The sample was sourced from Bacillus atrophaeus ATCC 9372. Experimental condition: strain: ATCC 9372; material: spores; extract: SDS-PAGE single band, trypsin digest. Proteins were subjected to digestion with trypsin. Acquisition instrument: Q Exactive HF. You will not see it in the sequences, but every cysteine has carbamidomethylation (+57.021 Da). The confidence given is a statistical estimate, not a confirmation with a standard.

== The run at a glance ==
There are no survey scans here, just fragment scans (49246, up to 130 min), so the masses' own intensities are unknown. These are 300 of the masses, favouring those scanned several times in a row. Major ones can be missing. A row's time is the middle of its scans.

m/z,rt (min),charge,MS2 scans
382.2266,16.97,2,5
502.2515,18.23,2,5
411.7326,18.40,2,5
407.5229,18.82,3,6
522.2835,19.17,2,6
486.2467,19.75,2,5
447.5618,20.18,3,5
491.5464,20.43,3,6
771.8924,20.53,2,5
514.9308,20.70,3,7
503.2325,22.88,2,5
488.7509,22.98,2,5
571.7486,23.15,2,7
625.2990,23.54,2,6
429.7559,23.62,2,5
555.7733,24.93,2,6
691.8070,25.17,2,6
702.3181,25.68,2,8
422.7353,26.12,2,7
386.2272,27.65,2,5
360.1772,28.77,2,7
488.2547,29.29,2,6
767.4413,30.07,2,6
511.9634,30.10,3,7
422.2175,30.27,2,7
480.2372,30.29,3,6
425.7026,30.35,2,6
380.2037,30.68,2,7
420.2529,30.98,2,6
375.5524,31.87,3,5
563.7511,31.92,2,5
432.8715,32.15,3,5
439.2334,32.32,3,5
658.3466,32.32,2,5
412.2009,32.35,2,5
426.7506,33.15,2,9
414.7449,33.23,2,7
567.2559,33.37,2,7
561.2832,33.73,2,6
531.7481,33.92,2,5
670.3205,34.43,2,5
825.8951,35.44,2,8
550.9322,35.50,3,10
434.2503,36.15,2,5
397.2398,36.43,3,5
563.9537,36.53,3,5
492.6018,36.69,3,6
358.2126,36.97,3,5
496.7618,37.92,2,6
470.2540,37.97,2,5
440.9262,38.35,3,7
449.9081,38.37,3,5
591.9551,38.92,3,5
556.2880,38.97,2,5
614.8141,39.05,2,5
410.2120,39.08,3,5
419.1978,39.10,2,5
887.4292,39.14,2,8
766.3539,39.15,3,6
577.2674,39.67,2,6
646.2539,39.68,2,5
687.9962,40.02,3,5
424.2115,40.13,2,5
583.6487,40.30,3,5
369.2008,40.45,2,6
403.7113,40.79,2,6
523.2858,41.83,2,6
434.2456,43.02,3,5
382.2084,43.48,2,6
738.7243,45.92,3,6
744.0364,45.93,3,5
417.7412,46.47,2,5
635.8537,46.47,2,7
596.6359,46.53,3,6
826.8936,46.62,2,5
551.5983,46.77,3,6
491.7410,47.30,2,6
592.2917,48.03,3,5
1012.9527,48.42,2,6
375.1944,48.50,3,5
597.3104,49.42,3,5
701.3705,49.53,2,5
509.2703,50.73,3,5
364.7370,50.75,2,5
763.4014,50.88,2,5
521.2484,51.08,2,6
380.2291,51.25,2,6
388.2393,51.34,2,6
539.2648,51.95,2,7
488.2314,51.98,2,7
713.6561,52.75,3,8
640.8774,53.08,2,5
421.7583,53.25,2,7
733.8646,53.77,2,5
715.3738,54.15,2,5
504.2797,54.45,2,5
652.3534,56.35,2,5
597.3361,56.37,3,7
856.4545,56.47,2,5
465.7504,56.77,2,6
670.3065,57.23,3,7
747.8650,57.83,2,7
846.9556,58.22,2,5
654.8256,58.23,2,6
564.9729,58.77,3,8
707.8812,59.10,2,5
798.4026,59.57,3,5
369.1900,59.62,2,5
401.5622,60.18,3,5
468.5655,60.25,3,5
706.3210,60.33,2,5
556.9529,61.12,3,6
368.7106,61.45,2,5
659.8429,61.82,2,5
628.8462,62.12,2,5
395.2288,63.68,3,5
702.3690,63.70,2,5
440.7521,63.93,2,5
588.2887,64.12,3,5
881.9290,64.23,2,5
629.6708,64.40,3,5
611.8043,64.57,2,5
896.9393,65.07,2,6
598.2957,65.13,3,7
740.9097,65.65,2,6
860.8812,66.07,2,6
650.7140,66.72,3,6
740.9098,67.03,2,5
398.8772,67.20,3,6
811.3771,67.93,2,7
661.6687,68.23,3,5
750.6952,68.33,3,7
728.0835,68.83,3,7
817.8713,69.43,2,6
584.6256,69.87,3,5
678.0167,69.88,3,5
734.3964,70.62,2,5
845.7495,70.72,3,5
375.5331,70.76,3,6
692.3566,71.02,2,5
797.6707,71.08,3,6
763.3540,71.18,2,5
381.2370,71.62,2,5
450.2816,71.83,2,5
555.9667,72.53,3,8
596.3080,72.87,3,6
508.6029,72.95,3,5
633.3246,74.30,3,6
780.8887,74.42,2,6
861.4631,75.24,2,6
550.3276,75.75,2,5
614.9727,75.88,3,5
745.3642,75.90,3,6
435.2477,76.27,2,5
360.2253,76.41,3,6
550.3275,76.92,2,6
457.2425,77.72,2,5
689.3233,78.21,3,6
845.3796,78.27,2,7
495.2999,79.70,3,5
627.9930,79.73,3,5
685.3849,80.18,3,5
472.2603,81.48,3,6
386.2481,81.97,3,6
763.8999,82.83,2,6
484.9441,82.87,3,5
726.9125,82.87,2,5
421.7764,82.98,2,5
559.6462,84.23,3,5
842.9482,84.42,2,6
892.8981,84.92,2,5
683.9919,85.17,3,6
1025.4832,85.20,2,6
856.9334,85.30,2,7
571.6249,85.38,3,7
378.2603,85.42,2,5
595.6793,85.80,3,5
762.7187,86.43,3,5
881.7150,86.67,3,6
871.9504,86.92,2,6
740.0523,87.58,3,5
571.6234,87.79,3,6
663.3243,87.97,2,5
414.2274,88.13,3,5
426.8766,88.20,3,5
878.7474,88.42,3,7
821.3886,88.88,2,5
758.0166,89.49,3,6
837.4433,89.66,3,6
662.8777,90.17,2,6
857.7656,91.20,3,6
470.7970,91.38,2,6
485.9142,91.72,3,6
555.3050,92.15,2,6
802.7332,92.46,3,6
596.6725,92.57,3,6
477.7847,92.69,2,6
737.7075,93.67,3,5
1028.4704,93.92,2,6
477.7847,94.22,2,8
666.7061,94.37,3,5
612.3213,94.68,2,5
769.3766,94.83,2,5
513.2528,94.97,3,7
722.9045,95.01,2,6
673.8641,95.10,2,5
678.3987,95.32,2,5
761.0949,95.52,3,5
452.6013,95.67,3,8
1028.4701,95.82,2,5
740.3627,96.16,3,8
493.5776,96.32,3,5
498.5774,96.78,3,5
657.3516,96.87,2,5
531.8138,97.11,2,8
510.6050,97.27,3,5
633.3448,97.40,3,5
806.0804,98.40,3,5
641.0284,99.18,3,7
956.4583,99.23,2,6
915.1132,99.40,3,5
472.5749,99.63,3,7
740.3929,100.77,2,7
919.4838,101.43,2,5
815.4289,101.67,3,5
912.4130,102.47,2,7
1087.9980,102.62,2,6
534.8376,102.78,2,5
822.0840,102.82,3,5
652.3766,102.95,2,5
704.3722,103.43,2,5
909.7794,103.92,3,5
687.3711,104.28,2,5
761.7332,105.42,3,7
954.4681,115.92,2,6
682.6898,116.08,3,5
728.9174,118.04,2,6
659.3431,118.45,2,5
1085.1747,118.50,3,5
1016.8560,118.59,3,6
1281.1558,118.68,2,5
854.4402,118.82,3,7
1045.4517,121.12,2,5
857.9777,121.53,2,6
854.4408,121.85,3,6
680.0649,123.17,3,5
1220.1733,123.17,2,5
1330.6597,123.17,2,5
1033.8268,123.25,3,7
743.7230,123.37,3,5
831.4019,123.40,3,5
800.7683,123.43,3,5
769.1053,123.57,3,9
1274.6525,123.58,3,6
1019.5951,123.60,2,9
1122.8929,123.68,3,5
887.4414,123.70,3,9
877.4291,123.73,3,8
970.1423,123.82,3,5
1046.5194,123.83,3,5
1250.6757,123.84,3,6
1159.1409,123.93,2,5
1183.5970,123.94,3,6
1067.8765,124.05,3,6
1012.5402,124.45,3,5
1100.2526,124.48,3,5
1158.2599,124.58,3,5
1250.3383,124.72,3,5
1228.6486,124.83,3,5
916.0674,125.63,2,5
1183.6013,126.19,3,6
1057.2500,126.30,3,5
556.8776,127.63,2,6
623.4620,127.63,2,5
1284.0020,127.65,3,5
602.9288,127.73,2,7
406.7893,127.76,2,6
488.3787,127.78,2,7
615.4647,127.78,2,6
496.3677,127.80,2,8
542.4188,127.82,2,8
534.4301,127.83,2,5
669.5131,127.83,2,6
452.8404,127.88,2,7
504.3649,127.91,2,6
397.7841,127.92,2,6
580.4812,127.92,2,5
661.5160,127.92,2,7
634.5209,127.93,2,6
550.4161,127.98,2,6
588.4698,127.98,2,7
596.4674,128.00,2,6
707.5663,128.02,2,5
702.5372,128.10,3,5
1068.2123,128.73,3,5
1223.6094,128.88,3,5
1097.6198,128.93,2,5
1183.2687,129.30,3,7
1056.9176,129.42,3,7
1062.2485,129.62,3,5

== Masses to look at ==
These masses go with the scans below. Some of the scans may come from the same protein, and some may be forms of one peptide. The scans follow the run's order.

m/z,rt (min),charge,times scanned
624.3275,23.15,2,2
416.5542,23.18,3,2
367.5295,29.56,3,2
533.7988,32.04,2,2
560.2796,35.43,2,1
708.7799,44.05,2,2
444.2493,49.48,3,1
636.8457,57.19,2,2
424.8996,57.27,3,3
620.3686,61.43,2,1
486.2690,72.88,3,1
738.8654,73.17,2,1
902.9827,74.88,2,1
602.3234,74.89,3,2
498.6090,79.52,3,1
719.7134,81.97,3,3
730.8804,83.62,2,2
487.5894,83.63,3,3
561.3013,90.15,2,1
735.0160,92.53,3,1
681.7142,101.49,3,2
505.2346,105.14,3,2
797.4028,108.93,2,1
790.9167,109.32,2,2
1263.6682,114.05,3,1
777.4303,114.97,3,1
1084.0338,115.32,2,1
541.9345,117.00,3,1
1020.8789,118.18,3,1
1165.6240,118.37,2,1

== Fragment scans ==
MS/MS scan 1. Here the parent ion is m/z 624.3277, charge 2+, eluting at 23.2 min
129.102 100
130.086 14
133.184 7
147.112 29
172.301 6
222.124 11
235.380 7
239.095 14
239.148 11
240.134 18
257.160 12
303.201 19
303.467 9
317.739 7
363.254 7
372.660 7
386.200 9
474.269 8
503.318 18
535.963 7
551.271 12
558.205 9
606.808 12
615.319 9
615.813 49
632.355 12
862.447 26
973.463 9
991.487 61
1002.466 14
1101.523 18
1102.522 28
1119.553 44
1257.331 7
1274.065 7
Candidate peptides:
#1 KQETEESIGVK 0.99
Protein: 2-hydroxyacid dehydrogenase (BATR1942_15240, A0ABN3ZEP6)
Interpreted peaks: 147.112: y1; 303.201: y3; 503.318: y5; 632.355: y6; 862.447: y8; 991.487: y9; 1119.553: y10; 257.160: b2; 386.200: b3; 1002.466: b9; 1101.523: b10; 551.271: b10^2+; 129.102: y1-18; 130.086: y1-17; 973.463: y9-18; 1102.522: y10-17; 239.148: b2-18; 240.134: b2-17; 615.319: precursor-18^2+; 615.813: precursor-17^2+

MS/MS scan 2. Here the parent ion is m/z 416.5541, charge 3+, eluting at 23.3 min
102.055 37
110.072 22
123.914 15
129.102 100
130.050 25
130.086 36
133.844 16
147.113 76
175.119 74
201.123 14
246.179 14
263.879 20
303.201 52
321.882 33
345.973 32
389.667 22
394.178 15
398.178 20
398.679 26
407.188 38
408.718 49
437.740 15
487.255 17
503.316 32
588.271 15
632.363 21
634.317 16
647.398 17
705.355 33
Same neutral mass as scan 1, in a different charge state and at about the same time. The peaks in common include that scan's y1, y3, y5 and y6.
Candidate peptides:
#1 KQETEESIGVK 0.99
Protein: 2-hydroxyacid dehydrogenase (BATR1942_15240, A0ABN3ZEP6)
Interpreted peaks: 147.113: y1; 246.179: y2; 303.201: y3; 503.316: y5; 632.363: y6; 487.255: b4; 129.102: y1-18; 130.086: y1-17; 102.055: imm(E)

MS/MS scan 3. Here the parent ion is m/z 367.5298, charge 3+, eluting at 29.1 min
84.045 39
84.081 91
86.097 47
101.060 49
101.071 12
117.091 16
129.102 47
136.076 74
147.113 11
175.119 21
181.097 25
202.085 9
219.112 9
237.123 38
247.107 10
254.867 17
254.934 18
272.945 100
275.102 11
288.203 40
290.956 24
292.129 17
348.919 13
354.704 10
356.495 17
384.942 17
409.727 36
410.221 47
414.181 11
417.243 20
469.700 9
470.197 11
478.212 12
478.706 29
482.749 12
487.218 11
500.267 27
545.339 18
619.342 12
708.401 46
Candidate peptides:
#1 TYQYKEIR 0.99
Protein: Histidine--tRNA ligase (hisS, A0ABM5LZI4)
Interpreted peaks: 175.119: y1; 288.203: y2; 417.243: y3; 545.339: y4; 708.401: y5; 354.704: y5^2+; 500.267: y7^2+; 409.727: y6-18^2+; 410.221: y6-17^2+; 247.107: b2-18; 237.123: a2; 292.129: int(YQ); 84.045: imm(E-18); 84.081: imm(K-17); 86.097: imm(L/I); 101.071: imm(Q); 136.076: imm(Y)

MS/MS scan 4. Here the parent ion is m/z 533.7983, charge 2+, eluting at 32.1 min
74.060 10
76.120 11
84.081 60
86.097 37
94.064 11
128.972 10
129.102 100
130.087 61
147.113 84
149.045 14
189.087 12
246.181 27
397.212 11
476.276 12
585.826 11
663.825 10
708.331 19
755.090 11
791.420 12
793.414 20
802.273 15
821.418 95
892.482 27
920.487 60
Candidate peptides:
#1 TSYREALVK 0.99
Protein: Histidine--tRNA ligase (hisS, A0ABM5LZI4)
Interpreted peaks: 147.113: y1; 246.181: y2; 189.087: b2; 708.331: b6; 821.418: b7; 920.487: b8; 129.102: y1-18; 130.087: y1-17; 74.060: a1; 84.081: imm(K-17); 86.097: imm(L/I)

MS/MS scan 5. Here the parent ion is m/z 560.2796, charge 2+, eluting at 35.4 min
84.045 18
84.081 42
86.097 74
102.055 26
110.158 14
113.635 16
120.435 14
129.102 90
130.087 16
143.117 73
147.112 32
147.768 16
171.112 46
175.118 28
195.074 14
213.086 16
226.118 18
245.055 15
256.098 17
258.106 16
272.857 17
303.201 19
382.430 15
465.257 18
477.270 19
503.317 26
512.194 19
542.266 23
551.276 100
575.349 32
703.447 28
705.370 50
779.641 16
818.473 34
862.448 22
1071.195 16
Relative to scan 2, the neutral mass is about 128.10 Da lighter. Recurring here: that scan's y1, y3 and y5.
Candidate peptides:
#1 QETEESIGVK 0.90
Protein: 2-hydroxyacid dehydrogenase (BATR1942_15240, A0ABN3ZEP6)
Interpreted peaks: 147.112: y1; 303.201: y3; 503.317: y5; 862.448: y8; 258.106: b2; 129.102: y1-18; 130.087: y1-17; 551.276: precursor-18^2+; 84.045: imm(E-18); 84.081: imm(K-17); 86.097: imm(L/I); 102.055: imm(E)

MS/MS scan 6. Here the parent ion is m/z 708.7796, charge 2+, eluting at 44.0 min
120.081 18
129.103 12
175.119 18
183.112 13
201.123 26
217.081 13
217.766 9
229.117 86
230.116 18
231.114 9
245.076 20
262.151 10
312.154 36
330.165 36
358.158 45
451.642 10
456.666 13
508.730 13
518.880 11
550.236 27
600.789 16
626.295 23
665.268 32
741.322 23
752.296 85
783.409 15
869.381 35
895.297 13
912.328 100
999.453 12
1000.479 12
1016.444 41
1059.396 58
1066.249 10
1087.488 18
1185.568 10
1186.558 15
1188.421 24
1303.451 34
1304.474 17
Candidate peptides:
#1 IDEFCSDCQSR 0.99
Protein: Histidine--tRNA ligase (hisS, A0ABM5LZI4)
Interpreted peaks: 175.119: y1; 262.151: y2; 550.236: y4; 912.328: y7; 456.666: y7^2+; 1059.396: y8; 1188.421: y9; 1303.451: y10; 229.117: b2; 358.158: b3; 665.268: b5; 752.296: b6; 895.297: y7-17; 201.123: a2; 330.165: a3; 245.076: int(DE); 120.081: imm(F)
Probable second peptide in the scan: DTLAFQDHEGQR, 2+, precursor 708.83. Ions: 217.081: b2; 626.295: y5; 741.322: y6; 869.381: y7; 1087.488: y9

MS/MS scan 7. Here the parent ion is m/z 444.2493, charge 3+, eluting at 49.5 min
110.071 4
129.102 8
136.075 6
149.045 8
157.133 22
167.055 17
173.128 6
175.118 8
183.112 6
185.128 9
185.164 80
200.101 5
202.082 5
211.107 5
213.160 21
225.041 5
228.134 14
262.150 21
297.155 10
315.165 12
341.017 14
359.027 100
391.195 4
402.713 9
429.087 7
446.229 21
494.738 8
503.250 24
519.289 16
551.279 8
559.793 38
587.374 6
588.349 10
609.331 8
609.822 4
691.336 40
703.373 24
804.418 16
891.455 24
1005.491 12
Candidate peptides:
#1 LVLNSLGDKESR 0.99
Protein: Histidine--tRNA ligase (hisS, A0ABM5LZI4)
Interpreted peaks: 175.118: y1; 262.150: y2; 391.195: y3; 519.289: y4; 691.336: y6; 804.418: y7; 402.713: y7^2+; 891.455: y8; 446.229: y8^2+; 1005.491: y9; 503.250: y9^2+; 559.793: y10^2+; 609.331: y11^2+; 213.160: b2; 494.738: y9-17^2+; 551.279: y10-17^2+; 185.164: a2; 202.082: int(NS); 228.134: int(LN); 297.155: int(LNS-18); 315.165: int(LNS)

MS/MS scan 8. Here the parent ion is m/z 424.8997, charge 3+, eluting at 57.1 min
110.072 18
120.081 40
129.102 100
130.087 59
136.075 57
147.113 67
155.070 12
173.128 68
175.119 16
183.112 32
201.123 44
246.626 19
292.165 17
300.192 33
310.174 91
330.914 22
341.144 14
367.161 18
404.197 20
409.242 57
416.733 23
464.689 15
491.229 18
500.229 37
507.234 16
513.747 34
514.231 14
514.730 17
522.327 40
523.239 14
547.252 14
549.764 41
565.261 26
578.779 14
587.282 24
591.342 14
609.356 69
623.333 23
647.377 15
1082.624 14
Candidate peptides:
#1 AKDYSVSLVYK 0.99
Protein: Histidine--tRNA ligase (hisS, A0ABM5LZI4)
Interpreted peaks: 147.113: y1; 310.174: y2; 409.242: y3; 522.327: y4; 609.356: y5; 565.261: b5; 129.102: y1-18; 130.087: y1-17; 292.165: y2-18; 591.342: y5-18; 183.112: b2-17; 547.252: b5-18; 173.128: int(SL-28); 201.123: int(SL); 300.192: int(VSL); 136.075: imm(Y)

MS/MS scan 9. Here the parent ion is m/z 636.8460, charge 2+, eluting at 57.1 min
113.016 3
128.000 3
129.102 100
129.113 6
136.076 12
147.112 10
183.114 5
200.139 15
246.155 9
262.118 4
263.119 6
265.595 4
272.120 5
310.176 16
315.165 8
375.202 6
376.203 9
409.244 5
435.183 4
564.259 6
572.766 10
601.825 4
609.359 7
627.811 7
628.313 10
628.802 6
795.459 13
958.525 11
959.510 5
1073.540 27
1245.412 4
Same neutral mass as scan 8, in a different charge state and at about the same time. Recurring here: that scan's y1, y2, y3 and y5.
Candidate peptides:
#1 AKDYSVSLVYK 0.99
Protein: Histidine--tRNA ligase (hisS, A0ABM5LZI4)
Interpreted peaks: 147.112: y1; 310.176: y2; 409.244: y3; 609.359: y5; 795.459: y7; 958.525: y8; 1073.540: y9; 200.139: b2; 315.165: b3; 129.102: y1-18; 183.114: b2-17; 136.076: imm(Y)

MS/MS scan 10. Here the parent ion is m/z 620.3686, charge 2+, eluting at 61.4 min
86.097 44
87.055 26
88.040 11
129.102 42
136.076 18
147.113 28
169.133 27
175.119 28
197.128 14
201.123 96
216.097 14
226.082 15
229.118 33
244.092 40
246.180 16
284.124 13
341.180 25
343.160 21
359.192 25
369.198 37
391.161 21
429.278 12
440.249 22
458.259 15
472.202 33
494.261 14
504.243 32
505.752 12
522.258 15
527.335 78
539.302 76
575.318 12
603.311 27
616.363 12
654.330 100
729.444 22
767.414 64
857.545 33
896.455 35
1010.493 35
Candidate peptides:
#1 ADPVKIEQIVK 0.99
Protein: Phosphoribosylformylglycinamidine cyclo-ligase (purM, A0ABN3Z5W4)
Interpreted peaks: 147.113: y1; 246.180: y2; 616.363: y5; 729.444: y6; 857.545: y7; 429.278: y7^2+; 527.335: y9^2+; 284.124: b3; 129.102: y1-18; 494.261: b5-17; 440.249: int(DPVK); 86.097: imm(L/I); 88.040: imm(D)
Probable second peptide in the scan: DLNEIDGIGHR, 2+, precursor 619.81. Ions: 175.119: y1; 229.118: b2; 343.160: b3; 369.198: y3; 472.202: b4; 539.302: y5; 654.330: y6; 767.414: y7; 896.455: y8; 1010.493: y9

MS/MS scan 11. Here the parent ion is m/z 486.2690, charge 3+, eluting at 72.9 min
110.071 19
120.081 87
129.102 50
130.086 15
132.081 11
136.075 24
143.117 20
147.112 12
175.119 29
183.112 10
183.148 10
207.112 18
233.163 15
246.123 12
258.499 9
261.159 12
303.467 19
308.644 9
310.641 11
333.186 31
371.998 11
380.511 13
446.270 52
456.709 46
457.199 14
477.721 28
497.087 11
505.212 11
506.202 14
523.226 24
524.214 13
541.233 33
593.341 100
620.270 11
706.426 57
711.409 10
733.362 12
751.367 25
Candidate peptides:
#1 QHSTSPIIFISAR 0.99
Protein: Two-component response regulator (YxdK) (BATR1942_17830, A0ABM5M344)
Interpreted peaks: 175.119: y1; 333.186: y3; 446.270: y4; 593.341: y5; 706.426: y6; 541.233: b5; 751.367: b7; 523.226: b5-18; 524.214: b5-17; 620.270: b6-18; 310.641: b6-18^2+; 733.362: b7-18; 233.163: int(IF-28); 261.159: int(IF); 110.071: imm(H); 120.081: imm(F)

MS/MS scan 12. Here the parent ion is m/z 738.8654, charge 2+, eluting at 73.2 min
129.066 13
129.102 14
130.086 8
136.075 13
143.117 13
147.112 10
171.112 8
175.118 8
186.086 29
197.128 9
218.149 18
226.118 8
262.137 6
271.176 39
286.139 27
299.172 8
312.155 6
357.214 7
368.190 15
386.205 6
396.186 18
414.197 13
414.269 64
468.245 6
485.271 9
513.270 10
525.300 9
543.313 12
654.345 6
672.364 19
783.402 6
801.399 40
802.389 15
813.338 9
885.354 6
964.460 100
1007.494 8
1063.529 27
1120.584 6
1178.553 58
Candidate peptides:
#1 GAGLDVYEEEPVAK 0.99
Protein: 2-hydroxyacid dehydrogenase (BATR1942_15240, A0ABN3ZEP6)
Interpreted peaks: 147.112: y1; 218.149: y2; 414.269: y4; 543.313: y5; 672.364: y6; 801.399: y7; 964.460: y8; 1063.529: y9; 1178.553: y10; 129.066: b2; 186.086: b3; 299.172: b4; 414.197: b5; 513.270: b6; 129.102: y1-18; 130.086: y1-17; 525.300: y5-18; 654.345: y6-18; 396.186: b5-18; 271.176: a4; 386.205: a5; 485.271: a6; 143.117: int(GL-28); 171.112: int(GL); 197.128: int(PV); 286.139: int(GLD); 136.075: imm(Y)

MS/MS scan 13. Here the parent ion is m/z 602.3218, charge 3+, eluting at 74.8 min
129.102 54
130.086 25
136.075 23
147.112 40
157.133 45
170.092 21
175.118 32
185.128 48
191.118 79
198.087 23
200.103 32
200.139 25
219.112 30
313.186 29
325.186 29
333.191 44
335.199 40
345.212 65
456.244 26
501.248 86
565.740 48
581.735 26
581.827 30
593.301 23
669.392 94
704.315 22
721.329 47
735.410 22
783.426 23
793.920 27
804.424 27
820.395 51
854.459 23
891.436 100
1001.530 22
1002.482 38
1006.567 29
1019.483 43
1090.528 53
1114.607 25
Candidate peptides:
#1 AFTENKLFANPVQPTK 0.99
Protein: Histidine--tRNA ligase (hisS, A0ABM5LZI4)
Interpreted peaks: 147.112: y1; 345.212: y3; 669.392: y6; 335.199: y6^2+; 783.426: y7; 854.459: y8; 1001.530: y9; 1114.607: y10; 793.920: y14^2+; 219.112: b2; 804.424: b7; 129.102: y1-18; 130.086: y1-17; 456.244: y4-17; 191.118: a2; 325.186: int(PVQ)
Probable second peptide in the scan: IAQAVQEMWK, 2+, precursor 602.31. Ions: 185.128: b2; 313.186: b3; 333.191: y2; 721.329: y5; 820.395: y6; 891.436: y7; 1090.528: y9

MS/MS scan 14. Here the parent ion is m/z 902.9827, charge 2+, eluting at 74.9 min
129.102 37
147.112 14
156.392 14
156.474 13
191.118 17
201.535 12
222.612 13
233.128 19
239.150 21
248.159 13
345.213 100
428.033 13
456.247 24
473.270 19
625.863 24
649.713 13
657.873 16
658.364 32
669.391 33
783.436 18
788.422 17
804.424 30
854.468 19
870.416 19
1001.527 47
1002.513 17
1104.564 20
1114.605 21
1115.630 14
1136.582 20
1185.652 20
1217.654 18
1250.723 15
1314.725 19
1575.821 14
Same neutral mass as scan 13, in a different charge state and at about the same time. Recurring here: that scan's b7, y1, y3, y6, y7, y8, y9 and y10.
Candidate peptides:
#1 AFTENKLFANPVQPTK 0.99
Protein: Histidine--tRNA ligase (hisS, A0ABM5LZI4)
Interpreted peaks: 147.112: y1; 248.159: y2; 345.213: y3; 473.270: y4; 669.391: y6; 783.436: y7; 854.468: y8; 1001.527: y9; 1114.605: y10; 804.424: b7; 1136.582: b10; 129.102: y1-18; 456.247: y4-17; 191.118: a2

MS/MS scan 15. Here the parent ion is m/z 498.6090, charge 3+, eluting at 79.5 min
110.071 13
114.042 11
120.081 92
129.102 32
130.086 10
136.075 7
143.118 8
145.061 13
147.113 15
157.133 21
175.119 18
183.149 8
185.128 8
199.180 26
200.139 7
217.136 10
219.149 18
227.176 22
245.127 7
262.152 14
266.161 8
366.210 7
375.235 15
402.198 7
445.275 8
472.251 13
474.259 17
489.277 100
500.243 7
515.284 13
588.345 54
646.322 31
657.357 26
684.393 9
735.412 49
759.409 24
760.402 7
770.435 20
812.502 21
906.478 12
Candidate peptides:
#1 LMKDSAIFVNISR 0.99
Protein: 2-hydroxyacid dehydrogenase (BATR1942_15240, A0ABN3ZEP6)
Interpreted peaks: 175.119: y1; 262.152: y2; 375.235: y3; 489.277: y4; 588.345: y5; 735.412: y6; 646.322: b6; 759.409: b7; 906.478: b8; 245.127: y2-17; 472.251: y4-17; 217.136: a2; 157.133: int(AI-28); 185.128: int(AI); 402.198: int(KDSA); 120.081: imm(F)

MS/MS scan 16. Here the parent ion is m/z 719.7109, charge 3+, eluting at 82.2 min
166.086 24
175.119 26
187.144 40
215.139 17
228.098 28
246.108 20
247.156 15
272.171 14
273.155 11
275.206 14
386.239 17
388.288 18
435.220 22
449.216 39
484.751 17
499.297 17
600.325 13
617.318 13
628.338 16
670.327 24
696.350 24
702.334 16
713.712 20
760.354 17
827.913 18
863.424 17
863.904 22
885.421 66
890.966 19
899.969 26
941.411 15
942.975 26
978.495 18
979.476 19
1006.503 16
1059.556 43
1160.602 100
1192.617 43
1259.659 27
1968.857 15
Candidate peptides:
#1 SGKIDGMAHVTGGGFIENLPR isolated at M+1 0.90
Protein: Phosphoribosylformylglycinamidine cyclo-ligase (purM, A0ABN3Z5W4)
Interpreted peaks: 175.119: y1; 272.171: y2; 499.297: y4; 628.338: y5; 1059.556: y10; 1160.602: y11; 1259.659: y12; 273.155: b3; 386.239: b4; 760.354: b8; 449.216: b9^2+; 942.975: b19^2+; 979.476: b10-17

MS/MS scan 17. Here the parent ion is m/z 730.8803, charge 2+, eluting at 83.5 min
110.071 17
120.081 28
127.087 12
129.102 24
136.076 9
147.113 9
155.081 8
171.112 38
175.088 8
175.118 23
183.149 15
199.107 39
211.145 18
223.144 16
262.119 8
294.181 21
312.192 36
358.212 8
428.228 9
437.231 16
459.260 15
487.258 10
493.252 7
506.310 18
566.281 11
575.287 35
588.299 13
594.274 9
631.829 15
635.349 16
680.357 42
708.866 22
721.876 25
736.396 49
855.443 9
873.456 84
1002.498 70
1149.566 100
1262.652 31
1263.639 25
Candidate peptides:
#1 TPIFEHTELFAR 0.99
Protein: Histidine--tRNA ligase (hisS, A0ABM5LZI4)
Interpreted peaks: 175.118: y1; 506.310: y4; 635.349: y5; 736.396: y6; 873.456: y7; 437.231: y7^2+; 1002.498: y8; 1149.566: y9; 575.287: y9^2+; 1262.652: y10; 631.829: y10^2+; 680.357: y11^2+; 199.107: b2; 312.192: b3; 459.260: b4; 588.299: b5; 855.443: y7-18; 428.228: y7-18^2+; 566.281: y9-18^2+; 294.181: b3-18; 171.112: a2; 721.876: precursor-18^2+; 183.149: int(PI-28); 211.145: int(PI); 358.212: int(PIF); 487.258: int(PIFE); 110.071: imm(H); 120.081: imm(F)

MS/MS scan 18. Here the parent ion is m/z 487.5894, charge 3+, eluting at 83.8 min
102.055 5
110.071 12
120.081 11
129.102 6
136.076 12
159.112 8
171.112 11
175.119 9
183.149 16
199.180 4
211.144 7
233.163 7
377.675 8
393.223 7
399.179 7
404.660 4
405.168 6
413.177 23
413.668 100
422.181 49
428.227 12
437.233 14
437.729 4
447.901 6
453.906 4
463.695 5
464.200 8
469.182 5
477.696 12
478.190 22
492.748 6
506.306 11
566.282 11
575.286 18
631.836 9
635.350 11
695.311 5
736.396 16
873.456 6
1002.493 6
The same neutral mass as scan 17, at another charge and at about the same time. Recurring here: scan 17's y4, y5, y6, y7, y7^2+, y8, y9^2+ and y10^2+.
Candidate peptides:
#1 TPIFEHTELFAR 0.99
Protein: Histidine--tRNA ligase (hisS, A0ABM5LZI4)
Interpreted peaks: 175.119: y1; 393.223: y3; 506.306: y4; 635.350: y5; 736.396: y6; 873.456: y7; 437.233: y7^2+; 1002.493: y8; 575.286: y9^2+; 631.836: y10^2+; 453.906: y11^3+; 428.227: y7-18^2+; 492.748: y8-18^2+; 566.282: y9-18^2+; 171.112: a2; 102.055: imm(E); 110.071: imm(H); 120.081: imm(F)

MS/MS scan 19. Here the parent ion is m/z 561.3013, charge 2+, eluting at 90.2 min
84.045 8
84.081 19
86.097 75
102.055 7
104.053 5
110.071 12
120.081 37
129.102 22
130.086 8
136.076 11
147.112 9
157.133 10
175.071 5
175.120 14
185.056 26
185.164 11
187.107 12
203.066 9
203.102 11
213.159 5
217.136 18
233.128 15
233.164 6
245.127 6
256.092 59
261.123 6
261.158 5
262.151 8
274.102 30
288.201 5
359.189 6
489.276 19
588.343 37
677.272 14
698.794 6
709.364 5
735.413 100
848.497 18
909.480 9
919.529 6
Relative to scan 15, this peptide measures about 372.22 Da lighter. The peaks in common include scan 15's y1, y2, y4, y5 and y6. Moved by the same mass: that scan's b6 to 274.102 (b3 here).
Candidate peptides:
#1 DSAIFVNISR 0.99
Protein: 2-hydroxyacid dehydrogenase (BATR1942_15240, A0ABN3ZEP6)
Interpreted peaks: 175.120: y1; 262.151: y2; 489.276: y4; 588.343: y5; 735.413: y6; 848.497: y7; 919.529: y8; 203.066: b2; 274.102: b3; 245.127: y2-17; 185.056: b2-18; 256.092: b3-18; 175.071: a2; 233.164: int(IF-28); 261.158: int(IF); 86.097: imm(L/I); 120.081: imm(F)

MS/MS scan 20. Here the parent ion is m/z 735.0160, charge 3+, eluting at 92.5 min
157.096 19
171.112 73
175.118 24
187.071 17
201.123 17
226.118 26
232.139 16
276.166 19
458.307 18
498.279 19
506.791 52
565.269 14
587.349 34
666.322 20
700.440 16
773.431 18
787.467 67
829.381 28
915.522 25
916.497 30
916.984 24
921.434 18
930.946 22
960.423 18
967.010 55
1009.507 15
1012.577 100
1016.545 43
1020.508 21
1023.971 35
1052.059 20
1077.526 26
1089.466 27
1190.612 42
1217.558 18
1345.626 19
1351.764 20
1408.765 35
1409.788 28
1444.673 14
Candidate peptides:
#1 GVGESTDIVQKEMYTFQDR 0.99
Protein: Histidine--tRNA ligase (hisS, A0ABM5LZI4)
Interpreted peaks: 175.118: y1; 565.269: y4; 666.322: y5; 829.381: y6; 960.423: y7; 1089.466: y8; 1217.558: y9; 1345.626: y10; 1444.673: y11; 930.946: y15^2+; 1023.971: y17^2+; 157.096: b2
Probable second peptide in the scan: VAVTGQTHGPELPQSIELIGR, 3+, precursor 734.73. Ions: 171.112: b2; 232.139: y2; 458.307: y4; 587.349: y5; 787.467: y7; 915.522: y8; 1012.577: y9; 1077.526: b11; 1190.612: b12

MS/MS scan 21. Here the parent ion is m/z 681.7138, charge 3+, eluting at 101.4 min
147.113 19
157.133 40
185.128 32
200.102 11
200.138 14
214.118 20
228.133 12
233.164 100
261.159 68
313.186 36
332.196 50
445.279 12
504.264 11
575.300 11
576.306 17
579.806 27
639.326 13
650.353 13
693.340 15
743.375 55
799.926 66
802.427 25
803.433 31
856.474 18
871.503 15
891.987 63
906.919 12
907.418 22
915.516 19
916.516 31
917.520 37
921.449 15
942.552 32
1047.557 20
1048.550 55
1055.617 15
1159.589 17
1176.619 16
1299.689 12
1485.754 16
Candidate peptides:
#1 FIAILGEDELAQNRINVK 0.99
Protein: Histidine--tRNA ligase (hisS, A0ABM5LZI4)
Interpreted peaks: 147.113: y1; 871.503: y7; 942.552: y8; 1055.617: y9; 1299.689: y11; 650.353: y11^2+; 1485.754: y13; 743.375: y13^2+; 799.926: y14^2+; 856.474: y15^2+; 891.987: y16^2+; 261.159: b2; 332.196: b3; 445.279: b4; 233.164: a2; 157.133: int(IA-28); 185.128: int(IA); 200.102: int(AQ); 200.138: int(IN-28); 214.118: int(NV); 228.133: int(IN); 313.186: int(LAQ)

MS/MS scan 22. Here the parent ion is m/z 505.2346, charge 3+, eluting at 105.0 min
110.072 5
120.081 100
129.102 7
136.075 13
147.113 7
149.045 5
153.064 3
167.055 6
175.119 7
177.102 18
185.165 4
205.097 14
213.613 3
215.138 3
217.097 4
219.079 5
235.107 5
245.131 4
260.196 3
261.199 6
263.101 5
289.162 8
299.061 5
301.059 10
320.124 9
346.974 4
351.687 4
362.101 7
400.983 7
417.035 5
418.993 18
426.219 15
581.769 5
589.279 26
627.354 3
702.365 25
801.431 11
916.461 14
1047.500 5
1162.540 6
Candidate peptides:
#1 FGFDMDVLYHNR 0.99
Protein: 2-hydroxyacid dehydrogenase (BATR1942_15240, A0ABN3ZEP6)
Interpreted peaks: 175.119: y1; 289.162: y2; 426.219: y3; 213.613: y3^2+; 589.279: y4; 702.365: y5; 351.687: y5^2+; 801.431: y6; 916.461: y7; 1047.500: y8; 1162.540: y9; 581.769: y9^2+; 205.097: b2; 177.102: a2; 235.107: int(FD-28); 263.101: int(FD); 320.124: int(GFD); 362.101: int(DMD); 110.072: imm(H); 120.081: imm(F); 136.075: imm(Y)

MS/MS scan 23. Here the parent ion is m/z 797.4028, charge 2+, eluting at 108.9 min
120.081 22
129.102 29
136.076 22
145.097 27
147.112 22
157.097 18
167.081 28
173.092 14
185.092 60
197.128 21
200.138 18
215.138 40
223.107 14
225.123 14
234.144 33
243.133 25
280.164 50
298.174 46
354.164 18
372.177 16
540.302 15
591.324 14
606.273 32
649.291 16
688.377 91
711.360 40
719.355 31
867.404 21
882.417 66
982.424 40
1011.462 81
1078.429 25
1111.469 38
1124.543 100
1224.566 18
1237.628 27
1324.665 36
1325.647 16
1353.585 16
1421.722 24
Candidate peptides:
#1 TAPSILEYLNEESK 0.99
Protein: Histidine--tRNA ligase (hisS, A0ABM5LZI4)
Interpreted peaks: 147.112: y1; 234.144: y2; 606.273: y5; 719.355: y6; 882.417: y7; 1011.462: y8; 1124.543: y9; 1237.628: y10; 1324.665: y11; 1421.722: y12; 711.360: y12^2+; 173.092: b2; 129.102: y1-18; 145.097: a2; 157.097: int(PS-28); 167.081: int(PS-18); 185.092: int(PS); 215.138: int(LE-28); 225.123: int(LE-18); 243.133: int(LE); 280.164: int(PSI-18); 298.174: int(PSI); 540.302: int(PSILE); 136.076: imm(Y)

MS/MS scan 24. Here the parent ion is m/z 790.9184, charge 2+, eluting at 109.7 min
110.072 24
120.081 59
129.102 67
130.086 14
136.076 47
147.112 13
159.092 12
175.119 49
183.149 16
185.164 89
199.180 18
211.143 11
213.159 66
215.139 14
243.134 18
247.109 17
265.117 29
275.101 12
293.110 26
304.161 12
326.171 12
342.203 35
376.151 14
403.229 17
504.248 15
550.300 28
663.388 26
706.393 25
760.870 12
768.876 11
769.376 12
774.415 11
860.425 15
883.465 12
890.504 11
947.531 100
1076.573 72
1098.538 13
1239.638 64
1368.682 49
Candidate peptides:
#1 VLEYEGVQLFVER 0.99
Protein: Two-component response regulator (YxdK) (BATR1942_17830, A0ABM5M344)
Interpreted peaks: 175.119: y1; 304.161: y2; 403.229: y3; 550.300: y4; 663.388: y5; 890.504: y7; 947.531: y8; 1076.573: y9; 1239.638: y10; 1368.682: y11; 213.159: b2; 342.203: b3; 774.415: y6-17; 185.164: a2; 215.139: int(LE-28); 243.134: int(LE); 265.117: int(EY-28); 275.101: int(EY-18); 293.110: int(EY); 120.081: imm(F); 136.076: imm(Y)

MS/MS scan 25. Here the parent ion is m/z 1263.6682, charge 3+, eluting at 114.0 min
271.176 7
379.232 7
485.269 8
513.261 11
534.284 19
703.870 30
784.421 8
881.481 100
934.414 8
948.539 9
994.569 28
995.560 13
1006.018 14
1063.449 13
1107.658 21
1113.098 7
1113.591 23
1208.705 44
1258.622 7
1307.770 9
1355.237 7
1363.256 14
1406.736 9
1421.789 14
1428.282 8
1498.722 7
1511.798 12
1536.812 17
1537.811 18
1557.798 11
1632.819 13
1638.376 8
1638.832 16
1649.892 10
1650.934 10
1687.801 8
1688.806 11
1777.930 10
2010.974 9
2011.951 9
Candidate peptides:
#1 GAGLDVYEEEPVAKDNPLLQLDNVTLLPHIGSATAK isolated at M+1 0.90
Protein: 2-hydroxyacid dehydrogenase (BATR1942_15240, A0ABN3ZEP6)
Interpreted peaks: 534.284: y6; 784.421: y8; 881.481: y9; 994.569: y10; 1107.658: y11; 1208.705: y12; 1307.770: y13; 1421.789: y14; 1536.812: y15; 1649.892: y16; 1363.256: y26^2+; 1638.376: y30^2+; 513.261: b6; 934.414: b9; 1063.449: b10; 1687.801: b16; 2010.974: b19; 1006.018: b19^2+; 485.269: a6; 1537.811: y15 M+1; 1688.806: b16 M+1

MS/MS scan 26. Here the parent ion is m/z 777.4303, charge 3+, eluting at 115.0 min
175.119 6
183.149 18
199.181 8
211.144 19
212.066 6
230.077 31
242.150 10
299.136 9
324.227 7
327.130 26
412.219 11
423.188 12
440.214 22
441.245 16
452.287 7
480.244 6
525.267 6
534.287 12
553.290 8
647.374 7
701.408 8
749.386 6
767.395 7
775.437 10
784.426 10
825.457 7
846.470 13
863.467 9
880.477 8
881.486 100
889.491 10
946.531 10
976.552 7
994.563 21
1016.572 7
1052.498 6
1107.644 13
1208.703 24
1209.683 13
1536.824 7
Candidate peptides:
#1 DNPLLQLDNVTLLPHIGSATAK 0.99
Protein: 2-hydroxyacid dehydrogenase (BATR1942_15240, A0ABN3ZEP6)
Interpreted peaks: 534.287: y6; 647.374: y7; 784.426: y8; 881.486: y9; 441.245: y9^2+; 994.563: y10; 1107.644: y11; 1208.703: y12; 1536.824: y15; 825.457: y16^2+; 889.491: y17^2+; 230.077: b2; 327.130: b3; 440.214: b4; 553.290: b5; 767.395: y8-17; 863.467: y9-18; 976.552: y10-18; 880.477: y17-18^2+; 212.066: b2-18; 423.188: b4-17; 299.136: a3; 412.219: a4; 183.149: int(PL-28); 211.144: int(PL); 242.150: int(LQ); 324.227: int(PLL); 452.287: int(PLLQ)

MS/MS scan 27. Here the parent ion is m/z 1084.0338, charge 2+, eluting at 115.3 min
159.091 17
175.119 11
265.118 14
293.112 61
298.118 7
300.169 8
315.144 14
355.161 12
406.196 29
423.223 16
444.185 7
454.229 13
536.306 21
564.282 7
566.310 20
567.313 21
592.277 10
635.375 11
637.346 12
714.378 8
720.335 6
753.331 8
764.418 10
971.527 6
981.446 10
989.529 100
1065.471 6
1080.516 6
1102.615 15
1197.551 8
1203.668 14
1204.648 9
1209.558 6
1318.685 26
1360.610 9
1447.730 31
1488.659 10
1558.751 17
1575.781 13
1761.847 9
Candidate peptides:
#1 YEIWQEDTLPQEVLFEK 0.99
Protein: 2-hydroxyacid dehydrogenase (BATR1942_15240, A0ABN3ZEP6)
Interpreted peaks: 423.223: y3; 536.306: y4; 635.375: y5; 764.418: y6; 989.529: y8; 1102.615: y9; 1203.668: y10; 1318.685: y11; 1447.730: y12; 1575.781: y13; 293.112: b2; 406.196: b3; 592.277: b4; 720.335: b5; 971.527: y8-18; 1558.751: y13-17; 265.118: a2; 564.282: a4; 300.169: int(IW); 315.144: int(WQ); 355.161: int(PQE); 444.185: int(WQE); 454.229: int(PQEV); 567.313: int(PQEVL); 714.378: int(PQEVLF); 159.091: imm(W)

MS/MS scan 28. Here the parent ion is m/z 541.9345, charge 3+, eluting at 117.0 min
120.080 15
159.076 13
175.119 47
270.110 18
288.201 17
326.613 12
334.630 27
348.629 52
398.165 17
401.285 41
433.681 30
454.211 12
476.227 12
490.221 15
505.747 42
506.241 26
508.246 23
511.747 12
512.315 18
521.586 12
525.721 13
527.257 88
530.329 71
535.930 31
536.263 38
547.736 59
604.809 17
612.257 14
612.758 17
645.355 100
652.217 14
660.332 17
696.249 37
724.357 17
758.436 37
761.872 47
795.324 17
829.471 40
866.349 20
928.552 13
Candidate peptides:
#1 TGEQLEVALDELIR + a calcium ion in place of two protons (+37.947 Da) (site open) 0.90
Protein: Histidine--tRNA ligase (hisS, A0ABM5LZI4)
Interpreted peaks: 175.119: y1; 288.201: y2; 401.285: y3; 530.329: y4; 645.355: y5; 758.436: y6; 829.471: y7; 928.552: y8; 761.872: y13^2+; 159.076: b2; 696.249: b6; 795.324: b7; 866.349: b8; 512.315: y4-18; 724.357: y12-18^2+; 535.930: precursor-18^3+; 536.263: precursor-17^3+

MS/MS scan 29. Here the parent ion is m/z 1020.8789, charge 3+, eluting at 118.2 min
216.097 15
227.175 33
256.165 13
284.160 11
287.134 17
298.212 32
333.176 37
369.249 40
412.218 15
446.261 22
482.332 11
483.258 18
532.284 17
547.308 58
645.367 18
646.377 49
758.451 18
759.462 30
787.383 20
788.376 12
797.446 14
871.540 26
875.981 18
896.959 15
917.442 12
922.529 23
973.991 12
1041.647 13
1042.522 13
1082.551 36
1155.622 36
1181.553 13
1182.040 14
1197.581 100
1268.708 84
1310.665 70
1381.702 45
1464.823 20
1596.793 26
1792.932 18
Candidate peptides:
#1 LLAAIDAEKTELPVSQAIDCYIVTLGEK 0.99
Protein: Histidine--tRNA ligase (hisS, A0ABM5LZI4)
Interpreted peaks: 333.176: y3; 446.261: y4; 547.308: y5; 646.377: y6; 759.462: y7; 922.529: y8; 1082.551: y9; 1197.581: y10; 1310.665: y11; 1381.702: y12; 1596.793: y14; 896.959: y16^2+; 227.175: b2; 298.212: b3; 369.249: b4; 482.332: b5; 797.446: b8; 1155.622: b11; 1268.708: b12; 1464.823: b14; 875.981: b17^2+; 216.097: int(SQ); 256.165: int(LAA); 284.160: int(PVS); 287.134: int(SQA); 412.218: int(PVSQ); 483.258: int(PVSQA)

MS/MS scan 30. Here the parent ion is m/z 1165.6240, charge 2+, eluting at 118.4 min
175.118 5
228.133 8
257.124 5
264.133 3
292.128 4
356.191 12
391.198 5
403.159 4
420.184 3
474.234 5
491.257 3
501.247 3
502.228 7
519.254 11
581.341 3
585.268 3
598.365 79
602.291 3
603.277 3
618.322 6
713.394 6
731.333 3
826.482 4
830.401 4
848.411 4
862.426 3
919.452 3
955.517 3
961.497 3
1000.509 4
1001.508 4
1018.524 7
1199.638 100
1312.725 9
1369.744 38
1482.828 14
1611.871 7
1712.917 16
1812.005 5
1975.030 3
Candidate peptides:
#1 VQQYVTELGIPFEIDPNLVR 0.99
Protein: Histidine--tRNA ligase (hisS, A0ABM5LZI4)
Interpreted peaks: 175.118: y1; 598.365: y5; 713.394: y6; 826.482: y7; 955.517: y8; 1199.638: y10; 1312.725: y11; 1369.744: y12; 1482.828: y13; 1611.871: y14; 1712.917: y15; 228.133: b2; 356.191: b3; 519.254: b4; 618.322: b5; 848.411: b7; 961.497: b8; 1018.524: b9; 581.341: y5-17; 501.247: b4-18; 502.228: b4-17; 830.401: b7-18; 1000.509: b9-18; 491.257: a4; 257.124: int(QQ); 264.133: int(QY-28); 292.128: int(QY); 391.198: int(QYV); 420.184: int(QQY); 1001.508: b9-18 M+1

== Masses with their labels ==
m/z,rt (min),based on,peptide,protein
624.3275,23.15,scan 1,KQETEESIGVK,2-hydroxyacid dehydrogenase (A0ABN3ZEP6)
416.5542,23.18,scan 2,KQETEESIGVK,2-hydroxyacid dehydrogenase (A0ABN3ZEP6)
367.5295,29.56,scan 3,TYQYKEIR,hisS
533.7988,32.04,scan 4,TSYREALVK,hisS
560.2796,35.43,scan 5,QETEESIGVK,2-hydroxyacid dehydrogenase (A0ABN3ZEP6)
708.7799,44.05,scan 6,IDEFCSDCQSR,hisS
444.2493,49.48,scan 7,LVLNSLGDKESR,hisS
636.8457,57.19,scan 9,AKDYSVSLVYK,hisS
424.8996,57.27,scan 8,AKDYSVSLVYK,hisS
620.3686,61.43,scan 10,ADPVKIEQIVK,purM
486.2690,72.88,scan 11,QHSTSPIIFISAR,Two-component response regulator (YxdK) (A0ABM5M344)
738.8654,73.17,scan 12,GAGLDVYEEEPVAK,2-hydroxyacid dehydrogenase (A0ABN3ZEP6)
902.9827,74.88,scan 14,AFTENKLFANPVQPTK,hisS
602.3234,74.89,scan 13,AFTENKLFANPVQPTK,hisS
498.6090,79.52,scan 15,LMKDSAIFVNISR,2-hydroxyacid dehydrogenase (A0ABN3ZEP6)
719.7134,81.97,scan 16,SGKIDGMAHVTGGGFIENLPR isolated at M+1,purM
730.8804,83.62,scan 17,TPIFEHTELFAR,hisS
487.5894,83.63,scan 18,TPIFEHTELFAR,hisS
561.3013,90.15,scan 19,DSAIFVNISR,2-hydroxyacid dehydrogenase (A0ABN3ZEP6)
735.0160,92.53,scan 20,GVGESTDIVQKEMYTFQDR,hisS
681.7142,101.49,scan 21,FIAILGEDELAQNRINVK,hisS
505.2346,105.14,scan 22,FGFDMDVLYHNR,2-hydroxyacid dehydrogenase (A0ABN3ZEP6)
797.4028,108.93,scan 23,TAPSILEYLNEESK,hisS
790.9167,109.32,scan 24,VLEYEGVQLFVER,Two-component response regulator (YxdK) (A0ABM5M344)
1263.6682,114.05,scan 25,GAGLDVYEEEPVAKDNPLLQLDNVTLLPHIGSATAK isolated at M+1,2-hydroxyacid dehydrogenase (A0ABN3ZEP6)
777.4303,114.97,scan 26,DNPLLQLDNVTLLPHIGSATAK,2-hydroxyacid dehydrogenase (A0ABN3ZEP6)
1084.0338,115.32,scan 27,YEIWQEDTLPQEVLFEK,2-hydroxyacid dehydrogenase (A0ABN3ZEP6)
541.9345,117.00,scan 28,"TGEQLEVALDELIR, carrying a calcium ion in place of two protons (+37.947 Da) at an undetermined site",hisS
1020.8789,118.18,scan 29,LLAAIDAEKTELPVSQAIDCYIVTLGEK,hisS
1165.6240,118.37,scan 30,VQQYVTELGIPFEIDPNLVR,hisS

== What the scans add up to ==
- Scans 1, 2, 5, 12, 15, 19, 22, 25, 26 and 27: 9 peptides of 2-hydroxyacid dehydrogenase (BATR1942_15240, A0ABN3ZEP6). These scans cover residues 25-41, 168-179, 182-192, 227-239 and 259-294 of its 324 residues.
- Scans 3, 4, 6, 7, 8, 9, 13, 14, 17, 18, 20, 21, 23, 28, 29 and 30: 13 peptides of Histidine--tRNA ligase (hisS, A0ABM5LZI4). These scans cover residues 33-71, 89-104, 162-182, 188-198, 220-233, 239-258, 313-351, 382-399 and 403-416 of its 424 residues.
- Scans 10 and 16: 2 peptides of Phosphoribosylformylglycinamidine cyclo-ligase (purM, A0ABN3Z5W4). These scans cover residues 111-121 and 238-258 of its 346 residues.
- Scans 11 and 24: 2 peptides of Two-component response regulator (YxdK) (BATR1942_17830, A0ABM5M344). These scans cover residues 69-81 and 131-143 of its 229 residues.